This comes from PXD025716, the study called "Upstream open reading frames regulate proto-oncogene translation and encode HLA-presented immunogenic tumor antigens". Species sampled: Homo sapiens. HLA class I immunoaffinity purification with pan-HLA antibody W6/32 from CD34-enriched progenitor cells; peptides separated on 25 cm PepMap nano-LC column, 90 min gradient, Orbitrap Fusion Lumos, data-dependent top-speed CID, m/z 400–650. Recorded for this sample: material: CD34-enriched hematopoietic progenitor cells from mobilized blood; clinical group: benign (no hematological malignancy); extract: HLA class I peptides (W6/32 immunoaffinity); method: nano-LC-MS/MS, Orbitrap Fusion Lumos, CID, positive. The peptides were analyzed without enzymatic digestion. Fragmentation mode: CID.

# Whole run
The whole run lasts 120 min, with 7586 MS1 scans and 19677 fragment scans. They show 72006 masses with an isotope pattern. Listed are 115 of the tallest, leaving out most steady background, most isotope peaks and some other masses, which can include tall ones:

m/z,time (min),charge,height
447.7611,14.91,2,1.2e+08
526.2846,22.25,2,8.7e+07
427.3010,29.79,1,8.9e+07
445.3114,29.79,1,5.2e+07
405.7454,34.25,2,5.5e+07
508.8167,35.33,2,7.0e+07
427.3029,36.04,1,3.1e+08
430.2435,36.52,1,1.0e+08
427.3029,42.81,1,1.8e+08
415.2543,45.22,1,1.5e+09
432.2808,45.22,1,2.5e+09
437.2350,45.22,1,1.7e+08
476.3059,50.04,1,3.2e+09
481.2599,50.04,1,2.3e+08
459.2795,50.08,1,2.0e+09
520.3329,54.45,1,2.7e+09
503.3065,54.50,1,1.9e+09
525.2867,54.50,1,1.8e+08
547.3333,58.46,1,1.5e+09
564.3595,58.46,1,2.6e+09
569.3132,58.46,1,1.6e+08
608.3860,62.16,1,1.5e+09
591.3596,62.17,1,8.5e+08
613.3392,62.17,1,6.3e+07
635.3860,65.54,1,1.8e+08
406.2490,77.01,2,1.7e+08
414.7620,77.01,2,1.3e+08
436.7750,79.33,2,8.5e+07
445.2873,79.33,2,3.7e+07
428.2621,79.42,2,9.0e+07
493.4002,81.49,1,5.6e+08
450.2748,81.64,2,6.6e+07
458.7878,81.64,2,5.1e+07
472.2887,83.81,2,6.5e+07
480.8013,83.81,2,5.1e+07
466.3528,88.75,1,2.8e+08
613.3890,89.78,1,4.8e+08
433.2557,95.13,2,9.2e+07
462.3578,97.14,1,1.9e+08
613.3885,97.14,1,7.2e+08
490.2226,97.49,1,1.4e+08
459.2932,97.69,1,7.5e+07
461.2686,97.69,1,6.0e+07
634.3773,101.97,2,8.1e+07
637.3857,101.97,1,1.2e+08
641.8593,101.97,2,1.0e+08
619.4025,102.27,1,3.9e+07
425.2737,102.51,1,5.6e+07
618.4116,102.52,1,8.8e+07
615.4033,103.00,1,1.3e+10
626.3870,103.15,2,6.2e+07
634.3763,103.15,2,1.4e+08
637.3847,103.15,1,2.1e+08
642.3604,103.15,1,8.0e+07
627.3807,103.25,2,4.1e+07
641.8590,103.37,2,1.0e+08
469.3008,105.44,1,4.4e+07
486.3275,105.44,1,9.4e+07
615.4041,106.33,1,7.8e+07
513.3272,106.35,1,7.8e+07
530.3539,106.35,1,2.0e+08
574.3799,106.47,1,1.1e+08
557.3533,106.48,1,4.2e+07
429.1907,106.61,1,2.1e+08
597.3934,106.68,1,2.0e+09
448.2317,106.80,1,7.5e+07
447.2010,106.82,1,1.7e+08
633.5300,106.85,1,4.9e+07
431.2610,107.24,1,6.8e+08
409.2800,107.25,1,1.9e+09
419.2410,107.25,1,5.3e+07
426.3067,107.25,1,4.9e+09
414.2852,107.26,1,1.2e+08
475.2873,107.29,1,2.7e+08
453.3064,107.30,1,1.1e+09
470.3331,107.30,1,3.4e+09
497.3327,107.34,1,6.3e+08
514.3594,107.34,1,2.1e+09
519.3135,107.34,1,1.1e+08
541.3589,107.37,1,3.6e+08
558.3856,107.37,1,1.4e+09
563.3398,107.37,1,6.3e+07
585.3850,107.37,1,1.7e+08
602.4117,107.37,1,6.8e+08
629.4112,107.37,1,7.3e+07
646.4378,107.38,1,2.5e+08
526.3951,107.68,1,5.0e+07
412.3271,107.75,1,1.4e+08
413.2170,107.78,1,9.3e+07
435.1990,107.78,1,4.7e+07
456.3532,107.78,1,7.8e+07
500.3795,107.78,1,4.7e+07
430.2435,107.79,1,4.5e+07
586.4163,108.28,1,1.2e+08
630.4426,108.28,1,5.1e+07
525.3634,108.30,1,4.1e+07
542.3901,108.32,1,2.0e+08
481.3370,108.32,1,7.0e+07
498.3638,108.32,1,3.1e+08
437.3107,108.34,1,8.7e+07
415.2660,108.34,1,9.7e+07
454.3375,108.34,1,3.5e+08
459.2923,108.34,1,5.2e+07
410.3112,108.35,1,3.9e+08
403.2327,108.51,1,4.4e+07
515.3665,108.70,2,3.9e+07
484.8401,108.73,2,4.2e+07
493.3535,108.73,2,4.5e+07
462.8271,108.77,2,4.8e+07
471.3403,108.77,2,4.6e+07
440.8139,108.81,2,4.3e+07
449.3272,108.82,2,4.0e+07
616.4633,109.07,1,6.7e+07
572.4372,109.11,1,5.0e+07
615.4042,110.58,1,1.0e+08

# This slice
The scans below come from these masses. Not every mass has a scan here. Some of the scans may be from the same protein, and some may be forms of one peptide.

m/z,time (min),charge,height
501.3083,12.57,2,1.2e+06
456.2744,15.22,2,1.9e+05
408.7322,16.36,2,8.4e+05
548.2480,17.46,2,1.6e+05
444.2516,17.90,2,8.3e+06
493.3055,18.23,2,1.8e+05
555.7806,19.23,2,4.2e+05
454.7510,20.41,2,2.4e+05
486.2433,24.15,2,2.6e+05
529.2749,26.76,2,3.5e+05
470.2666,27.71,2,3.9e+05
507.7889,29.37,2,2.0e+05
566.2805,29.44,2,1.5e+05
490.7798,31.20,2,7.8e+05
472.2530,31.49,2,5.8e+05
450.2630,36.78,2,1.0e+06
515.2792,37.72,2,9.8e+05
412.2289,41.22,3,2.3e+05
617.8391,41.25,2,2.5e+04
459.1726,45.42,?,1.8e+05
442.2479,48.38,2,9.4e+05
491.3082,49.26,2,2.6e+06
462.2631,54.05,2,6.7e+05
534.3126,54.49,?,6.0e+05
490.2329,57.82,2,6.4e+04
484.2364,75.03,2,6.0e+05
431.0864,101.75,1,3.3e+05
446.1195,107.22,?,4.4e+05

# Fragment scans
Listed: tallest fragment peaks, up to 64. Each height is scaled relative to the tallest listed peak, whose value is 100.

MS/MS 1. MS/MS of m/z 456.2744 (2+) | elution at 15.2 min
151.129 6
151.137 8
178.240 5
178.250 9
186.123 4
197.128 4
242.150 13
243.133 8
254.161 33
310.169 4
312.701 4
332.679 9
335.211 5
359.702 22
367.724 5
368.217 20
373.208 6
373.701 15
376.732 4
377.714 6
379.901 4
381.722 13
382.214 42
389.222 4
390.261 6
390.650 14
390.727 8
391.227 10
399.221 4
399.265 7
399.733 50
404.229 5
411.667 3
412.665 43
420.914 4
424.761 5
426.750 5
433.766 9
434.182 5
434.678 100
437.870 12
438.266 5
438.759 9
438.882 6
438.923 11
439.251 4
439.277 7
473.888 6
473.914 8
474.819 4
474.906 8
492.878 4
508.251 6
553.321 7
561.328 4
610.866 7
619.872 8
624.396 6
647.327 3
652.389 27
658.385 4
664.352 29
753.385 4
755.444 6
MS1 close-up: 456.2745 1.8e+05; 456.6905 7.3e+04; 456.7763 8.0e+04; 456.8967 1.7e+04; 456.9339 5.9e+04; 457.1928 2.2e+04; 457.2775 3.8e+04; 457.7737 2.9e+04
Ion assignments:
658.385: y6
755.444: y7 +P
254.161: b2 +RP
439.277: b4 +GK
553.321: b5 +N
652.389: b6 +V
390.727: b7²⁺ +Q
242.150: y2-H2O
243.133: y2-NH3
381.722: b7-H2O²⁺
382.214: b7-NH3²⁺
624.396: a6
Candidates:
- RPGKNVQL: 0.99
Protein: Serine/threonine-protein phosphatase PP1-alpha catalytic subunit (PPP1CA, P62136)

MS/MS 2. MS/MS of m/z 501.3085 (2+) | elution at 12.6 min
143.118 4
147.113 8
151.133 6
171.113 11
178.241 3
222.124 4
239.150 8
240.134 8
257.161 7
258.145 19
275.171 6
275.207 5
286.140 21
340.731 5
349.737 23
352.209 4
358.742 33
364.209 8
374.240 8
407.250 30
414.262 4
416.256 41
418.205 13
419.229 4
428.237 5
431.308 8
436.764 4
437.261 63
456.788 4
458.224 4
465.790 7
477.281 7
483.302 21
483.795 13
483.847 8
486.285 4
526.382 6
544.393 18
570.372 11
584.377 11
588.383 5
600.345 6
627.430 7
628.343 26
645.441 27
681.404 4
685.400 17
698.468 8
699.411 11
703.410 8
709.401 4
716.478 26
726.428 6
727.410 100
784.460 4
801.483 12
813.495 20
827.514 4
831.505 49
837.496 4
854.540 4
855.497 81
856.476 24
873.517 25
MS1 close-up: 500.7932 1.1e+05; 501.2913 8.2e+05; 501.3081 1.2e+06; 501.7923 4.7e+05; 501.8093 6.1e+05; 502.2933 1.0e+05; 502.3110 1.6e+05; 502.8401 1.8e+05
Ion assignments:
147.113: y1 +K
275.207: y2 +K
431.308: y3 +R
544.393: y4 +L
645.441: y5 +T
716.478: y6 +A
358.742: y6²⁺
831.505: y7 +D
416.256: y7²⁺
465.790: y8²⁺ +V
171.113: b2 +AV
286.140: b3 +D
458.224: b5 +AT
727.410: b7 +LR
364.209: b7²⁺
855.497: b8 +K
526.382: y4-H2O
627.430: y5-H2O
698.468: y6-H2O
349.737: y6-H2O²⁺
813.495: y7-H2O
407.250: y7-H2O²⁺
456.788: y8-H2O²⁺
709.401: b7-H2O
837.496: b8-H2O
143.118: a2
258.145: a3
699.411: a7
827.514: a8
Candidates:
- AVDATLRKK: 0.99
Protein: Protein AAR2 homolog (AAR2, Q9Y312)

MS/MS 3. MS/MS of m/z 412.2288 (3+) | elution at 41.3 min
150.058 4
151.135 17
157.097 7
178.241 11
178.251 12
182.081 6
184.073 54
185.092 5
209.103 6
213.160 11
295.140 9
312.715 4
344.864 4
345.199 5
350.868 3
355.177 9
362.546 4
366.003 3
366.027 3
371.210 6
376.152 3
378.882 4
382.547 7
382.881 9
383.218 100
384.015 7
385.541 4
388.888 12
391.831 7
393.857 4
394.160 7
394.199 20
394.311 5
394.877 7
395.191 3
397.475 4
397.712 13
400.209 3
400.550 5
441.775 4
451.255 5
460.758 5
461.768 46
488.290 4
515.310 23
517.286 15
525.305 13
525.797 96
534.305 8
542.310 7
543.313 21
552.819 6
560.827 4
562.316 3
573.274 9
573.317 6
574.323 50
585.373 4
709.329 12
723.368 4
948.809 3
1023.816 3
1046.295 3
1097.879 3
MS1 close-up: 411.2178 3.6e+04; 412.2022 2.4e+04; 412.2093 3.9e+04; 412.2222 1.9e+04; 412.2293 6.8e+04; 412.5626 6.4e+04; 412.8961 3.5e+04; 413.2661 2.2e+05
Ion assignments:
150.058: y1 +M
461.768: y7²⁺
525.797: y8²⁺ +Q
350.868: y8³⁺
574.323: y9²⁺ +P
383.218: y9³⁺
185.092: b2 +SP
451.255: b7²⁺
543.313: b9²⁺ +IA
517.286: y8-NH3²⁺
295.140: b3-H2O
534.305: b9-H2O²⁺
157.097: a2
Candidates:
- SPQYRLRIAM: 0.99
Protein: Ataxin-2-like protein (ATXN2L, Q8WWM7)

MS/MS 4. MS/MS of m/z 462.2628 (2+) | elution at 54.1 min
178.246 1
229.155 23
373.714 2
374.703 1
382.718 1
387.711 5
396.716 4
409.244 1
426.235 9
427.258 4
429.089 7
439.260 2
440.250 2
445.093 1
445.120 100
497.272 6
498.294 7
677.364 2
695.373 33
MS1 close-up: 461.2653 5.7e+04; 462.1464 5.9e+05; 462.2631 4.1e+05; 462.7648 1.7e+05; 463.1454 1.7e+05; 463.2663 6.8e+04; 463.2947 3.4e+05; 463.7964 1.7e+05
Ion assignments:
229.155: y2 +PL
427.258: y4 +PT
498.294: y5 +A
426.235: b4
497.272: b5 +A
695.373: b7 +PT
409.244: y4-H2O
677.364: b7-H2O
Candidates:
- SPLQAPTPL: 0.90
Protein: Eukaryotic translation initiation factor 4 gamma 1 (EIF4G1, Q04637)

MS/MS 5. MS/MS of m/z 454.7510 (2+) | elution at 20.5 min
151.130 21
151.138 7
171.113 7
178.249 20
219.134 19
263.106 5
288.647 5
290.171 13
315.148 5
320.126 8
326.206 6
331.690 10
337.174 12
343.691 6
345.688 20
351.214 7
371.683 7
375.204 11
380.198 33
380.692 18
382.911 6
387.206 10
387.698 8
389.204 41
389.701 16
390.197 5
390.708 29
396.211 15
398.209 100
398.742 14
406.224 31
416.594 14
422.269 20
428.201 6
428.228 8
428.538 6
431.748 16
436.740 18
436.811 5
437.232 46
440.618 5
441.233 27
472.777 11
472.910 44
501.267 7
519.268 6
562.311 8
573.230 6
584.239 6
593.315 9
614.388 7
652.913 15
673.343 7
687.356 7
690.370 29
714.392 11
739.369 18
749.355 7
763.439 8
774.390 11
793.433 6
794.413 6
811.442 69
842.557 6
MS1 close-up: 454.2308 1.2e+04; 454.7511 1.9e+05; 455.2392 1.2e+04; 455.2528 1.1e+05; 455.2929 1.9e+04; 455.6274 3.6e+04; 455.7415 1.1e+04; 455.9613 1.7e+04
Ion assignments:
219.134: y2 +SL
501.267: y5 +PGQ
714.392: y7 +RG
811.442: y8 +P
406.224: y8²⁺
351.214: b3 +PPR
562.311: b6 +GPG
690.370: b7 +Q
345.688: b7²⁺
389.204: b8²⁺ +S
793.433: y8-H2O
794.413: y8-NH3
673.343: b7-NH3
337.174: b7-NH3²⁺
380.198: b8-H2O²⁺
380.692: b8-NH3²⁺
593.315: internal PRGPGQ
Candidates:
- PPRGPGQSL: 0.99
Protein: Mediator of RNA polymerase II transcription subunit 15 (MED15, Q96RN5)

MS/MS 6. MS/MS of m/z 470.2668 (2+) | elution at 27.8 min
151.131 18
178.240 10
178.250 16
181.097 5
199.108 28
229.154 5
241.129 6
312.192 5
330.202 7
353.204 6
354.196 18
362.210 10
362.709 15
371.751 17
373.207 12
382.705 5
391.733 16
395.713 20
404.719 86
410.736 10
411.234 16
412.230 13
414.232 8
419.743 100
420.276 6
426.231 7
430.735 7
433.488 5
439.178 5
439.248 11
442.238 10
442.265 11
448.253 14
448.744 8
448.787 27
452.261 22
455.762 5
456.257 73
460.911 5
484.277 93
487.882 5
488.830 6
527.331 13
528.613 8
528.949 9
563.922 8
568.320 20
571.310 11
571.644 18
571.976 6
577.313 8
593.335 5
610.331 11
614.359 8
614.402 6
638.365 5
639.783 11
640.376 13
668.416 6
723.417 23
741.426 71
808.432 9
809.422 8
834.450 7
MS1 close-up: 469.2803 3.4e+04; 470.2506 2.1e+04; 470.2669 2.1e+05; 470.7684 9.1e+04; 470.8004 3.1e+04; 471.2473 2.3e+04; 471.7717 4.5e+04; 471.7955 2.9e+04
Ion assignments:
229.154: y2 +PL
330.202: y3 +T
741.426: y7
419.743: y8²⁺ +P
199.108: b2 +TP
452.261: b4 +RP
610.331: b6 +TG
808.432: b8 +TP
404.719: b8²⁺
312.192: y3-H2O
723.417: y7-H2O
362.210: y7-H2O²⁺
410.736: y8-H2O²⁺
411.234: y8-NH3²⁺
181.097: b2-H2O
395.713: b8-H2O²⁺
412.230: internal RPTG
Candidates:
- TPRPTGTPL: 0.95
Protein: Target of Nesh-SH3 (ABI3BP, Q7Z7G0)

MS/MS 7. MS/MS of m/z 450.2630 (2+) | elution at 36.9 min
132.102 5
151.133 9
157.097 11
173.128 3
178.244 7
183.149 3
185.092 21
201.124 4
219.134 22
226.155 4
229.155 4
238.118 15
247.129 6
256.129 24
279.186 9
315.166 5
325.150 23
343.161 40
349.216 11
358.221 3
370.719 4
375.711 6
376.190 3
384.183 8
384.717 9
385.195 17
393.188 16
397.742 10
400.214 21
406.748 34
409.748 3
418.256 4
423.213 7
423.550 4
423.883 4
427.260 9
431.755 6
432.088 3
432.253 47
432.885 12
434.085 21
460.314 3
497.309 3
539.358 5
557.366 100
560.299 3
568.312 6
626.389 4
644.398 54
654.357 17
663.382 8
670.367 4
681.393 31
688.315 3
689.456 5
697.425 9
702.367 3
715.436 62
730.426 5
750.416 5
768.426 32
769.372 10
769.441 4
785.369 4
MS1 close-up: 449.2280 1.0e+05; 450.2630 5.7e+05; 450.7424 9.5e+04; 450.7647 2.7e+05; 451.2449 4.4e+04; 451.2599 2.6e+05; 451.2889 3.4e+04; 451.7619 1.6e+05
Ion assignments:
132.102: y1 +L
219.134: y2 +S
460.314: y4 +KI
557.366: y5 +P
279.186: y5²⁺
644.398: y6 +S
715.436: y7 +A
358.221: y7²⁺
406.748: y8²⁺ +P
185.092: b2 +SP
256.129: b3 +A
343.161: b4 +S
568.312: b6 +PK
681.393: b7 +I
768.426: b8 +S
384.717: b8²⁺
201.124: y2-H2O
539.358: y5-H2O
626.389: y6-H2O
697.425: y7-H2O
349.216: y7-H2O²⁺
397.742: y8-H2O²⁺
238.118: b3-H2O
325.150: b4-H2O
663.382: b7-H2O
750.416: b8-H2O
375.711: b8-H2O²⁺
157.097: a2
315.166: a4
226.155: internal PK
Candidates:
- SPASPKISL: 0.99
Protein: Ataxin-2-like protein (ATXN2L, Q8WWM7)

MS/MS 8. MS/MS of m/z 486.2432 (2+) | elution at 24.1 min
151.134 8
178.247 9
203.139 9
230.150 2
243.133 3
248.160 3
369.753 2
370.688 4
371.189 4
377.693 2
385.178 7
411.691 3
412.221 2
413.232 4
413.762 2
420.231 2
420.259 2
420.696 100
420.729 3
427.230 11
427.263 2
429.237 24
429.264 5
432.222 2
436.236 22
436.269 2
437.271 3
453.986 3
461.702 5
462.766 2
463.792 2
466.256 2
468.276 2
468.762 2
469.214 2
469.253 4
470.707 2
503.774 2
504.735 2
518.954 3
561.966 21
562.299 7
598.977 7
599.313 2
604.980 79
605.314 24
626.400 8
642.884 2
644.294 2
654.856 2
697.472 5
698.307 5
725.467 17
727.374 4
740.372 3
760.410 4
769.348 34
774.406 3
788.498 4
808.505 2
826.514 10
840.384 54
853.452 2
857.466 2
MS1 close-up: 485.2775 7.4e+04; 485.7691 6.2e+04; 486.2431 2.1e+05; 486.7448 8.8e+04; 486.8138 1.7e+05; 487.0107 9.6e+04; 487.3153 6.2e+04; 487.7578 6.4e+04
Ion assignments: -
Candidates: no peptide assigned

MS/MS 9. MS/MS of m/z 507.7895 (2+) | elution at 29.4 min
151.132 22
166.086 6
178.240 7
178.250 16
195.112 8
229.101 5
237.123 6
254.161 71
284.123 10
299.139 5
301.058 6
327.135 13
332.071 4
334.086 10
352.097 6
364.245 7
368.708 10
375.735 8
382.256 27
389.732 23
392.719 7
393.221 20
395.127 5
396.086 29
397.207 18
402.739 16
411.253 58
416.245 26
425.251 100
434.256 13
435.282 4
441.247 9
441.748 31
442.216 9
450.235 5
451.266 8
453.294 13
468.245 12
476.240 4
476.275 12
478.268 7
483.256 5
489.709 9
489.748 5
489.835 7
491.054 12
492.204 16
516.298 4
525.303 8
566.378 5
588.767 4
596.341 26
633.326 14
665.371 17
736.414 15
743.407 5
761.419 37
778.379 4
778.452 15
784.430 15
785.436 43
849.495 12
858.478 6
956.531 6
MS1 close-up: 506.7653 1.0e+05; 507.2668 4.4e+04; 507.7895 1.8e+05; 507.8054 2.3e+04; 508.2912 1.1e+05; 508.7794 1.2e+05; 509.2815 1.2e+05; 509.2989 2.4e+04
Ion assignments:
166.086: y1 +F
237.123: y2 +A
633.326: y6
761.419: y7 +K
858.478: y8 +P
254.161: b2 +RP
382.256: b3 +K
665.371: b6 +PGE
778.452: b7 +L
389.732: b7²⁺
849.495: b8 +A
425.251: b8²⁺
743.407: y7-H2O
364.245: b3-H2O
416.245: b8-H2O²⁺
284.123: internal PGE
397.207: internal PGEL
468.245: internal PGELA
Candidates:
- RPKPGELAF: 0.99
Protein: Megakaryocyte-associated tyrosine-protein kinase (MATK, P42679)

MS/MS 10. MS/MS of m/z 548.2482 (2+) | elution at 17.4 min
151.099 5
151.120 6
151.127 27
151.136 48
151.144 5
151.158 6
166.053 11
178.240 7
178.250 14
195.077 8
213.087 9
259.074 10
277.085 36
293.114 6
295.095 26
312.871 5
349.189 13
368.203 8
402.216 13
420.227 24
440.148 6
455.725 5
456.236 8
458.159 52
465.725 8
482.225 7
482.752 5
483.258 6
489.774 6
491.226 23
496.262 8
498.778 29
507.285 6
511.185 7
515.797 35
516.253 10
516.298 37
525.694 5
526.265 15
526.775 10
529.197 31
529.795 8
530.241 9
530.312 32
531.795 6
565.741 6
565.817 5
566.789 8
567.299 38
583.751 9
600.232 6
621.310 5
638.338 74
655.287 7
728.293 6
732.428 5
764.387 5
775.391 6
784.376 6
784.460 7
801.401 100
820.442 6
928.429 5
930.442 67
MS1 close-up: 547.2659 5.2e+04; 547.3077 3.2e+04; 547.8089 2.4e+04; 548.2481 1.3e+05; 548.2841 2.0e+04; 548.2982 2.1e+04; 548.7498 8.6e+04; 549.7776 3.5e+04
Ion assignments:
166.053: y1 +M[+15.9949]
295.095: y2 +E
458.159: y3 +Y
529.197: y4 +A
600.232: y5 +A
728.293: y6 +Q
491.226: y8²⁺ +PR
368.203: b3 +NPR
496.262: b4 +Q
567.299: b5 +A
638.338: b6 +A
801.401: b7 +Y
930.442: b8 +E
465.725: b8²⁺
277.085: y2-H2O
440.148: y3-H2O
511.185: y4-H2O
482.225: y8-H2O²⁺
195.077: b2-NH3
621.310: b6-NH3
784.376: b7-NH3
516.253: precursor-CH4SO²⁺
293.114: internal YE
Candidates:
- NPRQAAYEM[+15.9949]: 0.99
Protein: 5'-3' exoribonuclease 2 (XRN2, Q9H0D6)

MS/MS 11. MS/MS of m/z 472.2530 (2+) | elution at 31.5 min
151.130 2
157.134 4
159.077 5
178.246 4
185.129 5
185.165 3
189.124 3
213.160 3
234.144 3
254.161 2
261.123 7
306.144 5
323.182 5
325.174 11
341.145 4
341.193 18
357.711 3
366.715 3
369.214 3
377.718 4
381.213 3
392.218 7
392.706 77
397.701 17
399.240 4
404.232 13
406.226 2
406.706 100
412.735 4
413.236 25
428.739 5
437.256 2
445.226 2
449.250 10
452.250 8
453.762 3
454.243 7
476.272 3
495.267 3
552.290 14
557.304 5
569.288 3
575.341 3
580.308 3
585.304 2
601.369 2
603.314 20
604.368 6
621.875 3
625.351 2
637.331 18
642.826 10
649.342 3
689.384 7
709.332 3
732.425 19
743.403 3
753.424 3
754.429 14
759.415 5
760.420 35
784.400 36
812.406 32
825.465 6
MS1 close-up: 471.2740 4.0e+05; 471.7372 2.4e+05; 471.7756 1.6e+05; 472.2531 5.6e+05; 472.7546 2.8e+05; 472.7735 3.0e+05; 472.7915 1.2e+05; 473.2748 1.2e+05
Ion assignments:
392.218: y3 +PYL
603.314: y6 +PGG
759.415: y7 +R
428.739: y8²⁺ +P
341.193: b3 +SPR
495.267: b5 +PG
552.290: b6 +G
649.342: b7 +P
325.174: b7²⁺
812.406: b8 +Y
406.706: b8²⁺
323.182: b3-H2O
397.701: b8-H2O²⁺
Candidates:
- SPRPGGPYL: 0.99
Protein: Mastermind-like protein 1 (MAML1, Q92585)
Likely co-fragmented peptide: ALANVSIEK (2+, m/z 472.77): b2 185.129, y4 476.272, y5 575.341, y6 689.384, y7 760.420

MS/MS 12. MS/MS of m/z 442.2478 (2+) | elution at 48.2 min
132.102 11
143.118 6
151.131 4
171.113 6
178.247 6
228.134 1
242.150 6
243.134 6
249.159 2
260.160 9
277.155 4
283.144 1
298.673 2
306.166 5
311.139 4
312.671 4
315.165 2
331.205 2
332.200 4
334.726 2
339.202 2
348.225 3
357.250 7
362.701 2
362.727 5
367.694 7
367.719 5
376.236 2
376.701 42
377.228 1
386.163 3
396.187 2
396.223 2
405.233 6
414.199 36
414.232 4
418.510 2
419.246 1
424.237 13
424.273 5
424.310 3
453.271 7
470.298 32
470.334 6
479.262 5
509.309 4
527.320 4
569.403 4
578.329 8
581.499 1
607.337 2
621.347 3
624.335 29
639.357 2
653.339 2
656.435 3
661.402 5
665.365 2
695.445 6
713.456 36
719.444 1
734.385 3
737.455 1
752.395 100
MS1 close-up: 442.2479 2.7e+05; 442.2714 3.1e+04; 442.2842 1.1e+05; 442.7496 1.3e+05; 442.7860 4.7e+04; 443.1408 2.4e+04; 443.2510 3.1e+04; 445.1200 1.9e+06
Ion assignments:
132.102: y1 +L
306.166: y3 +SS
405.233: y4 +V
283.144: b3 +APN
479.262: b5 +PV
578.329: b6 +V
665.365: b7 +S
752.395: b8 +S
734.385: b8-H2O
Candidates:
- APNPVVSSL: 0.85
- GLENPIQI: 0.05
Another sequence also explains some of the peaks.
Protein: Splicing factor 3B subunit 4 (SF3B4, Q15427)

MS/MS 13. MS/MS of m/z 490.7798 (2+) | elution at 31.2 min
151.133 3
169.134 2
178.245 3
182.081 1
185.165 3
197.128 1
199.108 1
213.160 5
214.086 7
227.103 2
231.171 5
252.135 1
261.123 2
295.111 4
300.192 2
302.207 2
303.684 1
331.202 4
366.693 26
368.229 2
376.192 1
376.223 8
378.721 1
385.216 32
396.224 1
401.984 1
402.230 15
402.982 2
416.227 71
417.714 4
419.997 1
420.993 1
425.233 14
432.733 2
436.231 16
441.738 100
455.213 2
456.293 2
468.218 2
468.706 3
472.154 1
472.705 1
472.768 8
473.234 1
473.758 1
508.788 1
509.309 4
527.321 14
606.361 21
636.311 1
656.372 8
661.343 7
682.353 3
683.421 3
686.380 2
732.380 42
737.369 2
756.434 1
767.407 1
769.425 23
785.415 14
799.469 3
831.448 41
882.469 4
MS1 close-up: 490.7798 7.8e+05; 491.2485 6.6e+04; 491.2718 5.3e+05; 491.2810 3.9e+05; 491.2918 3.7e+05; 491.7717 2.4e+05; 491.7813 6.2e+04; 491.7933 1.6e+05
Ion assignments:
231.171: y2 +VL
302.207: y3 +A
527.321: y5 +PQ
683.421: y6 +R
227.103: b2 +EP
425.233: b8²⁺
213.160: y2-H2O
436.231: b4-H2O
661.343: b6-H2O
732.380: b7-H2O
366.693: b7-H2O²⁺
831.448: b8-H2O
416.227: b8-H2O²⁺
199.108: a2
396.224: internal PQAV
Candidates:
- EPARPQAVL: 0.99
Protein: Transcription factor IIIB 90 kDa subunit (BRF1, Q92994)
Likely co-fragmented peptide: VPEEARPAL (2+, m/z 491.27): b2 197.128, y3 300.192, b4 455.213, y4 456.293, y6 656.372, b6 682.353, y7 785.415, y8 882.469

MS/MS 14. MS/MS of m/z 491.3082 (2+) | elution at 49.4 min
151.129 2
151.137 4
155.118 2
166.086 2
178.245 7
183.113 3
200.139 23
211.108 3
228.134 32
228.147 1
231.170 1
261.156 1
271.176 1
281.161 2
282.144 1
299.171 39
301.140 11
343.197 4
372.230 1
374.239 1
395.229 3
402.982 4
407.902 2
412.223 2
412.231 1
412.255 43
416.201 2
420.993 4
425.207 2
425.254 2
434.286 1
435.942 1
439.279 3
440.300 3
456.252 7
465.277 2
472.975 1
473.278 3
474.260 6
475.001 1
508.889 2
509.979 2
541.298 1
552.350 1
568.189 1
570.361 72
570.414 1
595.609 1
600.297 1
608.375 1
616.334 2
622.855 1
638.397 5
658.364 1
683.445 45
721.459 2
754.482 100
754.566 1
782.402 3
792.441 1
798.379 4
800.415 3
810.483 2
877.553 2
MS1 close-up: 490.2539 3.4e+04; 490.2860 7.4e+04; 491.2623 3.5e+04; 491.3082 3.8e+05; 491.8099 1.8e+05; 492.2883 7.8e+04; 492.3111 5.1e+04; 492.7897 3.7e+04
Ion assignments:
261.156: y2 +NK
374.239: y3 +I
570.361: y5 +PV
683.445: y6 +I
754.482: y7 +A
434.286: y8²⁺ +L
228.134: b2 +NL
299.171: b3 +A
412.255: b4 +I
608.375: b6 +PV
721.459: b7 +I
211.108: b2-NH3
281.161: b3-H2O
282.144: b3-NH3
395.229: b4-NH3
200.139: a2
271.176: a3
Candidates:
- NLAIPVINK: 0.99
Protein: Rap1 GTPase-GDP dissociation stimulator 1 (RAP1GDS1, P52306)

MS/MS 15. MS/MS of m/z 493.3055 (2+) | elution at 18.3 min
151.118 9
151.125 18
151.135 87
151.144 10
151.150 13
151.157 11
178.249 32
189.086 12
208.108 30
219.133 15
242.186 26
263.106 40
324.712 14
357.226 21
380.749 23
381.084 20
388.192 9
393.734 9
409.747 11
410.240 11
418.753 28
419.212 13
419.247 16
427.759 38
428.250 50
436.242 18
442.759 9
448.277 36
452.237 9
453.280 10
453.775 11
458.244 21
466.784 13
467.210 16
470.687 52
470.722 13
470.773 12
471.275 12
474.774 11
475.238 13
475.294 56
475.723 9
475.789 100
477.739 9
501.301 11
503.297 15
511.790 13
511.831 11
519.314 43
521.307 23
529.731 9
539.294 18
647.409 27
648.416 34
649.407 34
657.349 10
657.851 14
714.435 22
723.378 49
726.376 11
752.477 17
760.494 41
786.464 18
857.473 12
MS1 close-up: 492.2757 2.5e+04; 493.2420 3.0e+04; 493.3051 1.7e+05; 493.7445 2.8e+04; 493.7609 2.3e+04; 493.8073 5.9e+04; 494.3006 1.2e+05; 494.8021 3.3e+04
Ion assignments:
219.133: y2 +SL
448.277: y4 +KT
519.314: y5 +A
647.409: y6 +K
760.494: y7 +L
380.749: y7²⁺
427.759: b8²⁺
501.301: y5-H2O
208.108: b2-H2O
521.307: b5-NH3
648.416: b6-H2O
649.407: b6-NH3
324.712: b6-H2O²⁺
418.753: b8-H2O²⁺
419.247: b8-NH3²⁺
Candidates:
- QPLKAKTSL: 0.90

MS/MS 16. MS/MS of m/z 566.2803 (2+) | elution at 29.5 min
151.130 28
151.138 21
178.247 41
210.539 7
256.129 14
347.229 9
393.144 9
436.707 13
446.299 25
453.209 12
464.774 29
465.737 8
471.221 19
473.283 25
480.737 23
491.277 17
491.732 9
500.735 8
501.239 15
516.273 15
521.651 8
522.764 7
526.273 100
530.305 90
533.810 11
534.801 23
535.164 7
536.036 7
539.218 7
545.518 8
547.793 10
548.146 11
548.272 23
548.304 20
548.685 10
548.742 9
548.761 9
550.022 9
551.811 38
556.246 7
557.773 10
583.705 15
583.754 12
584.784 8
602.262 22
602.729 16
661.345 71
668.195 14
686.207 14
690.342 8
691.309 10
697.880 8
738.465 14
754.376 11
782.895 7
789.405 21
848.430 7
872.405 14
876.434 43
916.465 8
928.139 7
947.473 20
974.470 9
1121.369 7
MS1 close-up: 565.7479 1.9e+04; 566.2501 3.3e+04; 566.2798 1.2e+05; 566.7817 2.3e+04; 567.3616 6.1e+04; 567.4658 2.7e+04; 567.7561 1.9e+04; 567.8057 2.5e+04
Ion assignments:
473.283: y5
530.305: y6 +G
661.345: y7 +M
789.405: y8 +Q
876.434: y9 +S
947.473: y10 +A
522.764: y11²⁺ +P
256.129: b3 +SPA
471.221: b5 +SQ
602.262: b6 +M
872.405: b9 +GGR
436.707: b9²⁺
500.735: b11²⁺ +AG
453.209: b5-H2O
491.732: b11-H2O²⁺
557.773: precursor-NH3²⁺
Candidates:
- SPASQMGGRAGL: 0.99
Protein: Mastermind-like protein 1 (MAML1, Q92585)

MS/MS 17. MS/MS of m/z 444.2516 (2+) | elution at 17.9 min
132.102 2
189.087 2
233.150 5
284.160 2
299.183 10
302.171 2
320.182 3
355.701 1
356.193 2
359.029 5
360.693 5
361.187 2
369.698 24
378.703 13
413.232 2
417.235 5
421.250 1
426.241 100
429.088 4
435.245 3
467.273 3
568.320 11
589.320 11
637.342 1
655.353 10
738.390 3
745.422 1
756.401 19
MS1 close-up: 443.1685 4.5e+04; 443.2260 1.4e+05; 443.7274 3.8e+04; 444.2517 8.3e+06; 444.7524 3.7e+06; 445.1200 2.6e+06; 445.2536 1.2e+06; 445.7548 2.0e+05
Ion assignments:
132.102: y1 +L
233.150: y2 +T
320.182: y3 +S
589.320: y6 +PAT
745.422: y7 +R
299.183: b3 +AAR
467.273: b5 +PA
568.320: b6 +T
655.353: b7 +S
756.401: b8 +T
378.703: b8²⁺
302.171: y3-H2O
637.342: b7-H2O
738.390: b8-H2O
369.698: b8-H2O²⁺
435.245: precursor-H2O²⁺
189.087: internal TS
Candidates:
- AARPATSTL: 0.99
Protein: Eukaryotic translation initiation factor 4 gamma 1 (EIF4G1, Q04637)

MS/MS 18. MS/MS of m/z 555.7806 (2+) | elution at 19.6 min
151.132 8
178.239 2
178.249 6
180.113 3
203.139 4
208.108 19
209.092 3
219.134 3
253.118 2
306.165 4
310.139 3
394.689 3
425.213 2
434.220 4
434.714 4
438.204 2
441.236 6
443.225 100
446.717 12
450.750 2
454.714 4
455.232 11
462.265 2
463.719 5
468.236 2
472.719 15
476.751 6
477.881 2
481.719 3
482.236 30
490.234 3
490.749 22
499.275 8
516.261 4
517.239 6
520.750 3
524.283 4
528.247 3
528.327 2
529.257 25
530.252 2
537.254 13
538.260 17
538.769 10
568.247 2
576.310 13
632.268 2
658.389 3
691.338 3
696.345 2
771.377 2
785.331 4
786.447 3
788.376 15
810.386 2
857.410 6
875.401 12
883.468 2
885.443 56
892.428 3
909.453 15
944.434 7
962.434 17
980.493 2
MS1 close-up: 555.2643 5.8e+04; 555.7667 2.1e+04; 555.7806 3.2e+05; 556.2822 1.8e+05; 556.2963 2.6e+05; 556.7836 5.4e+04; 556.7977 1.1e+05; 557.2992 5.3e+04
Ion assignments:
219.134: y2 +SL
306.165: y3 +S
462.265: y4 +R
576.310: y5 +N
691.338: y6 +D
885.443: y8 +PP
443.225: y8²⁺
892.428: b8
446.717: b8²⁺
490.234: b9²⁺ +S
434.220: y8-H2O²⁺
434.714: y8-NH3²⁺
208.108: b2-H2O
209.092: b2-NH3
517.239: b5-H2O
632.268: b6-NH3
394.689: b7-NH3²⁺
875.401: b8-NH3
438.204: b8-NH3²⁺
962.434: b9-NH3
481.719: b9-NH3²⁺
310.139: internal PPD
Candidates:
- QPPPDNRSSL: 0.99
Protein: Ran guanine nucleotide release factor (RANGRF, Q9HD47)
Likely co-fragmented peptide: NPNQNKNVAL (2+, m/z 556.30): y2 203.139, b5 568.247, y6 658.389, b6 696.345, y7 786.447, b7 810.386, b8 909.453, b9 980.493

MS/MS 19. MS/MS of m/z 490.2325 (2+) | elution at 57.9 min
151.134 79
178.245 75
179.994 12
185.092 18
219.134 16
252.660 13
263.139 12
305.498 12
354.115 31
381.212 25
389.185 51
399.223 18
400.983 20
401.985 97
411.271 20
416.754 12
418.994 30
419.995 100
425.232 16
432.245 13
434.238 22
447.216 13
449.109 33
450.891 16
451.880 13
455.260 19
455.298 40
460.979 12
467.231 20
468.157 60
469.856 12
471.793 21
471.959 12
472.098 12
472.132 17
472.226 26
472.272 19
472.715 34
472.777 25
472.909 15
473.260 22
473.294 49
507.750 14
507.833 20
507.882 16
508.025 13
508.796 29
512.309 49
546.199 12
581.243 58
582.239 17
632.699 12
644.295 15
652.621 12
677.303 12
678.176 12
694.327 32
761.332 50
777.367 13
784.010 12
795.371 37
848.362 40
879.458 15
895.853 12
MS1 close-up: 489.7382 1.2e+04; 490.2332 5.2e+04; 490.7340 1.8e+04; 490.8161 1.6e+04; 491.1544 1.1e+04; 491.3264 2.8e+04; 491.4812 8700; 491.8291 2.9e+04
Ion assignments:
219.134: y2 +SL
694.327: y7
795.371: y8 +T
185.092: b2 +SP
761.332: b8
848.362: b9 +S
777.367: y8-H2O
Candidates:
- SPTSDATTSL: 0.90
Protein: Protein numb homolog (NUMB, P49757)

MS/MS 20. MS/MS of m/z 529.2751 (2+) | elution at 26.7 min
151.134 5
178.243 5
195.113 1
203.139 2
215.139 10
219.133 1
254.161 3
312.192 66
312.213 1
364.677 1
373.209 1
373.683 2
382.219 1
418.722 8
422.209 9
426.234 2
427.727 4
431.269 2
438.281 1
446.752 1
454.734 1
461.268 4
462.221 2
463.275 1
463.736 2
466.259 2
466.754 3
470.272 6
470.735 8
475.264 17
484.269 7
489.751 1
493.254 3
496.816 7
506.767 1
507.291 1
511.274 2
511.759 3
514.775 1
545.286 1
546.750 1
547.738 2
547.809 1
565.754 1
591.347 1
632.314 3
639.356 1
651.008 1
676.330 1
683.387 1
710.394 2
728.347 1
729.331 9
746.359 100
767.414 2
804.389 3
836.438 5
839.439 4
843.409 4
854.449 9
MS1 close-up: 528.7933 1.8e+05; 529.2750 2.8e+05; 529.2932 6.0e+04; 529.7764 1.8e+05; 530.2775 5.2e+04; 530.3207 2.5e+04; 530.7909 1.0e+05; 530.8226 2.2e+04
Ion assignments:
215.139: y2 +PV
312.192: y3 +P
426.234: y4 +N
676.330: y6 +YS
804.389: y7 +Q
254.161: b2 +RP
382.219: b3 +Q
545.286: b4 +Y
632.314: b5 +S
746.359: b6 +N
373.683: b6²⁺
843.409: b7 +P
422.209: b7²⁺
470.735: b8²⁺ +P
728.347: b6-H2O
729.331: b6-NH3
364.677: b6-H2O²⁺
462.221: b8-NH3²⁺
195.113: internal PP
Candidates:
- RPQYSNPPV: 0.99
Protein: Y-box-binding protein 1 (YBX1, P67809)

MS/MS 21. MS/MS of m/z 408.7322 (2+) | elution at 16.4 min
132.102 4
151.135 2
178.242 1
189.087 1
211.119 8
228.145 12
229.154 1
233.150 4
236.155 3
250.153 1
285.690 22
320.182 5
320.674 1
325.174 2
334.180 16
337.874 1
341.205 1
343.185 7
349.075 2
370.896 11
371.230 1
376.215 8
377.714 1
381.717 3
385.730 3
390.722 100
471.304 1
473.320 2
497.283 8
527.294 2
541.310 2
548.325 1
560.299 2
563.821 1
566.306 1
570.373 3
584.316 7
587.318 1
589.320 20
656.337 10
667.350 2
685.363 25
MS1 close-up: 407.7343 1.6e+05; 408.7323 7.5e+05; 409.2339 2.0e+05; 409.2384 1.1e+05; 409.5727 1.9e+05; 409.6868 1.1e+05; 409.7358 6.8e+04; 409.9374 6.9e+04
Compared with scan 17, this peptide measures about 71.04 Da lighter. Recurring here: scan 17's y1, y2, y3 and y6. Shifted by that mass, divided by the ion's charge: that scan's b3 to 228.145 (b2 here), b6 to 497.283 (b5 here), b7 to 584.316 (b6 here), b8 to 685.363 (b7 here), b8²⁺ to 343.185 (b7²⁺ here).
Ion assignments:
132.102: y1 +L
233.150: y2 +T
320.182: y3 +S
589.320: y6 +PAT
228.145: b2 +AR
497.283: b5 +PAT
584.316: b6 +S
685.363: b7 +T
343.185: b7²⁺
211.119: b2-NH3
566.306: b6-H2O
667.350: b7-H2O
334.180: b7-H2O²⁺
Candidates:
- ARPATSTL: 0.95
Protein: Eukaryotic translation initiation factor 4 gamma 1 (EIF4G1, Q04637)

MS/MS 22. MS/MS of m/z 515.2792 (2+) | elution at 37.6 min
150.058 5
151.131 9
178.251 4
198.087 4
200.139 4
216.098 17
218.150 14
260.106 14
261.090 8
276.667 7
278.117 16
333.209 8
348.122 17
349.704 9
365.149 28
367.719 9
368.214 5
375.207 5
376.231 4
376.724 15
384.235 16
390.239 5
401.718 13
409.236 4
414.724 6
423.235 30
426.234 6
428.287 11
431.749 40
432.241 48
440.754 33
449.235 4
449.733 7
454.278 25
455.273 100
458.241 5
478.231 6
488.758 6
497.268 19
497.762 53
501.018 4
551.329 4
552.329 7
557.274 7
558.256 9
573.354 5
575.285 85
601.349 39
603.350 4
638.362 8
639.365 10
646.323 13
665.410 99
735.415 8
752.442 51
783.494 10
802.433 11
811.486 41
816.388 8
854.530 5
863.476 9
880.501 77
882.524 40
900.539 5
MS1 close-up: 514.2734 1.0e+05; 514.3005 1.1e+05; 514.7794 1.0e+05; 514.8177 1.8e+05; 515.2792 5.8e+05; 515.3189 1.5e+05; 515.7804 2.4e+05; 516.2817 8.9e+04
Ion assignments:
150.058: y1 +M
278.117: y2 +Q
365.149: y3 +S
478.231: y4 +L
575.285: y5 +P
646.323: y6 +A
384.235: b3 +RLN
455.273: b4 +A
552.329: b5 +P
276.667: b5²⁺
665.410: b6 +L
333.209: b6²⁺
752.442: b7 +S
376.724: b7²⁺
880.501: b8 +Q
440.754: b8²⁺
260.106: y2-H2O
261.090: y2-NH3
348.122: y3-NH3
557.274: y5-H2O
558.256: y5-NH3
735.415: b7-NH3
367.719: b7-H2O²⁺
368.214: b7-NH3²⁺
863.476: b8-NH3
431.749: b8-H2O²⁺
432.241: b8-NH3²⁺
198.087: internal SQ-H2O
216.098: internal SQ
426.234: internal PLSQ
Candidates:
- RLNAPLSQM: 0.99
Protein: BTB/POZ domain-containing protein KCTD20 (KCTD20, Q7Z5Y7)

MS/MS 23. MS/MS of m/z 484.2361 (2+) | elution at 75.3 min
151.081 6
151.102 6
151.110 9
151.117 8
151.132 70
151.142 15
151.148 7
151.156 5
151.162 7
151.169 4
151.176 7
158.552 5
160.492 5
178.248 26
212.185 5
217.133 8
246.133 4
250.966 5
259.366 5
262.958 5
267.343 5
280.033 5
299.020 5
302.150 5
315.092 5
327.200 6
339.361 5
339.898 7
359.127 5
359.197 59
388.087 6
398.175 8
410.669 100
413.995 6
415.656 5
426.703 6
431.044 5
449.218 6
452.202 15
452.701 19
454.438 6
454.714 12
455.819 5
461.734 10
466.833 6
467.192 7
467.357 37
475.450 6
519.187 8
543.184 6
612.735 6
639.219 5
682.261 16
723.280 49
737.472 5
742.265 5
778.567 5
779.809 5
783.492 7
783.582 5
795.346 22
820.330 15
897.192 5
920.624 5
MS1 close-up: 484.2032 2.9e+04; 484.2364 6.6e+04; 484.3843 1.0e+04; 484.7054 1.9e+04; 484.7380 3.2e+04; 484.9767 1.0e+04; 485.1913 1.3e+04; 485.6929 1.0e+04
Ion assignments: -
Candidates: unassigned

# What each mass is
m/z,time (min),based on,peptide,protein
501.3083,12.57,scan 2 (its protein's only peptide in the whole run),AVDATLRKK,AAR2 (rests on one peptide)
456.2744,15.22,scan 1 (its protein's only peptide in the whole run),RPGKNVQL,PPP1CA (rests on one peptide)
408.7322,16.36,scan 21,ARPATSTL,EIF4G1
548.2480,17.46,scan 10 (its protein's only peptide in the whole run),NPRQAAYEM[+15.9949],XRN2 (rests on one peptide)
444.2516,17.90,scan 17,AARPATSTL,EIF4G1
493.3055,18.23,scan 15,QPLKAKTSL,-
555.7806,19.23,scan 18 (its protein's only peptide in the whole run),QPPPDNRSSL,RANGRF (rests on one peptide)
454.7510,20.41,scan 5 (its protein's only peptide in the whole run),PPRGPGQSL,MED15 (rests on one peptide)
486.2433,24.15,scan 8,not assigned,-
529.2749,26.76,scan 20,RPQYSNPPV,YBX1
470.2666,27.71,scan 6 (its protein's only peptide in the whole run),TPRPTGTPL,ABI3BP (rests on one peptide)
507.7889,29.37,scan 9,RPKPGELAF,MATK
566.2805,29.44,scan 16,SPASQMGGRAGL,MAML1
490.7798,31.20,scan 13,EPARPQAVL,BRF1
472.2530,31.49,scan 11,SPRPGGPYL,MAML1
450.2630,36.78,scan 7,SPASPKISL,ATXN2L
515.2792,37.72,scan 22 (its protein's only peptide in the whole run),RLNAPLSQM,KCTD20 (rests on one peptide)
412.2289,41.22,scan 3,SPQYRLRIAM,ATXN2L
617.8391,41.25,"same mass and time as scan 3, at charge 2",SPQYRLRIAM,ATXN2L
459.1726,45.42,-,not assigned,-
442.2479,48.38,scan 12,APNPVVSSL,SF3B4
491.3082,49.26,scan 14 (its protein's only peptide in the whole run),NLAIPVINK,RAP1GDS1 (rests on one peptide)
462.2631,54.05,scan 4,SPLQAPTPL,EIF4G1
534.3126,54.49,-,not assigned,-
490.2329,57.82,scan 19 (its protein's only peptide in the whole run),SPTSDATTSL,NUMB (rests on one peptide)
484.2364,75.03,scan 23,not assigned,-
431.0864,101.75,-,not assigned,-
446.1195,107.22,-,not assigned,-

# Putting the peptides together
- Scans 3 and 7: 2 peptides of Ataxin-2-like protein (ATXN2L, Q8WWM7). These scans cover residues 306-315 and 493-501 of its 1075 residues.
- Scans 4, 17 and 21: 3 peptides of Eukaryotic translation initiation factor 4 gamma 1 (EIF4G1, Q04637). These scans cover residues 343-351 and 1112-1120 of its 1599 residues.
- Scans 11 and 16: 2 peptides of Mastermind-like protein 1 (MAML1, Q92585). These scans cover residues 474-482 and 944-955 of its 1016 residues.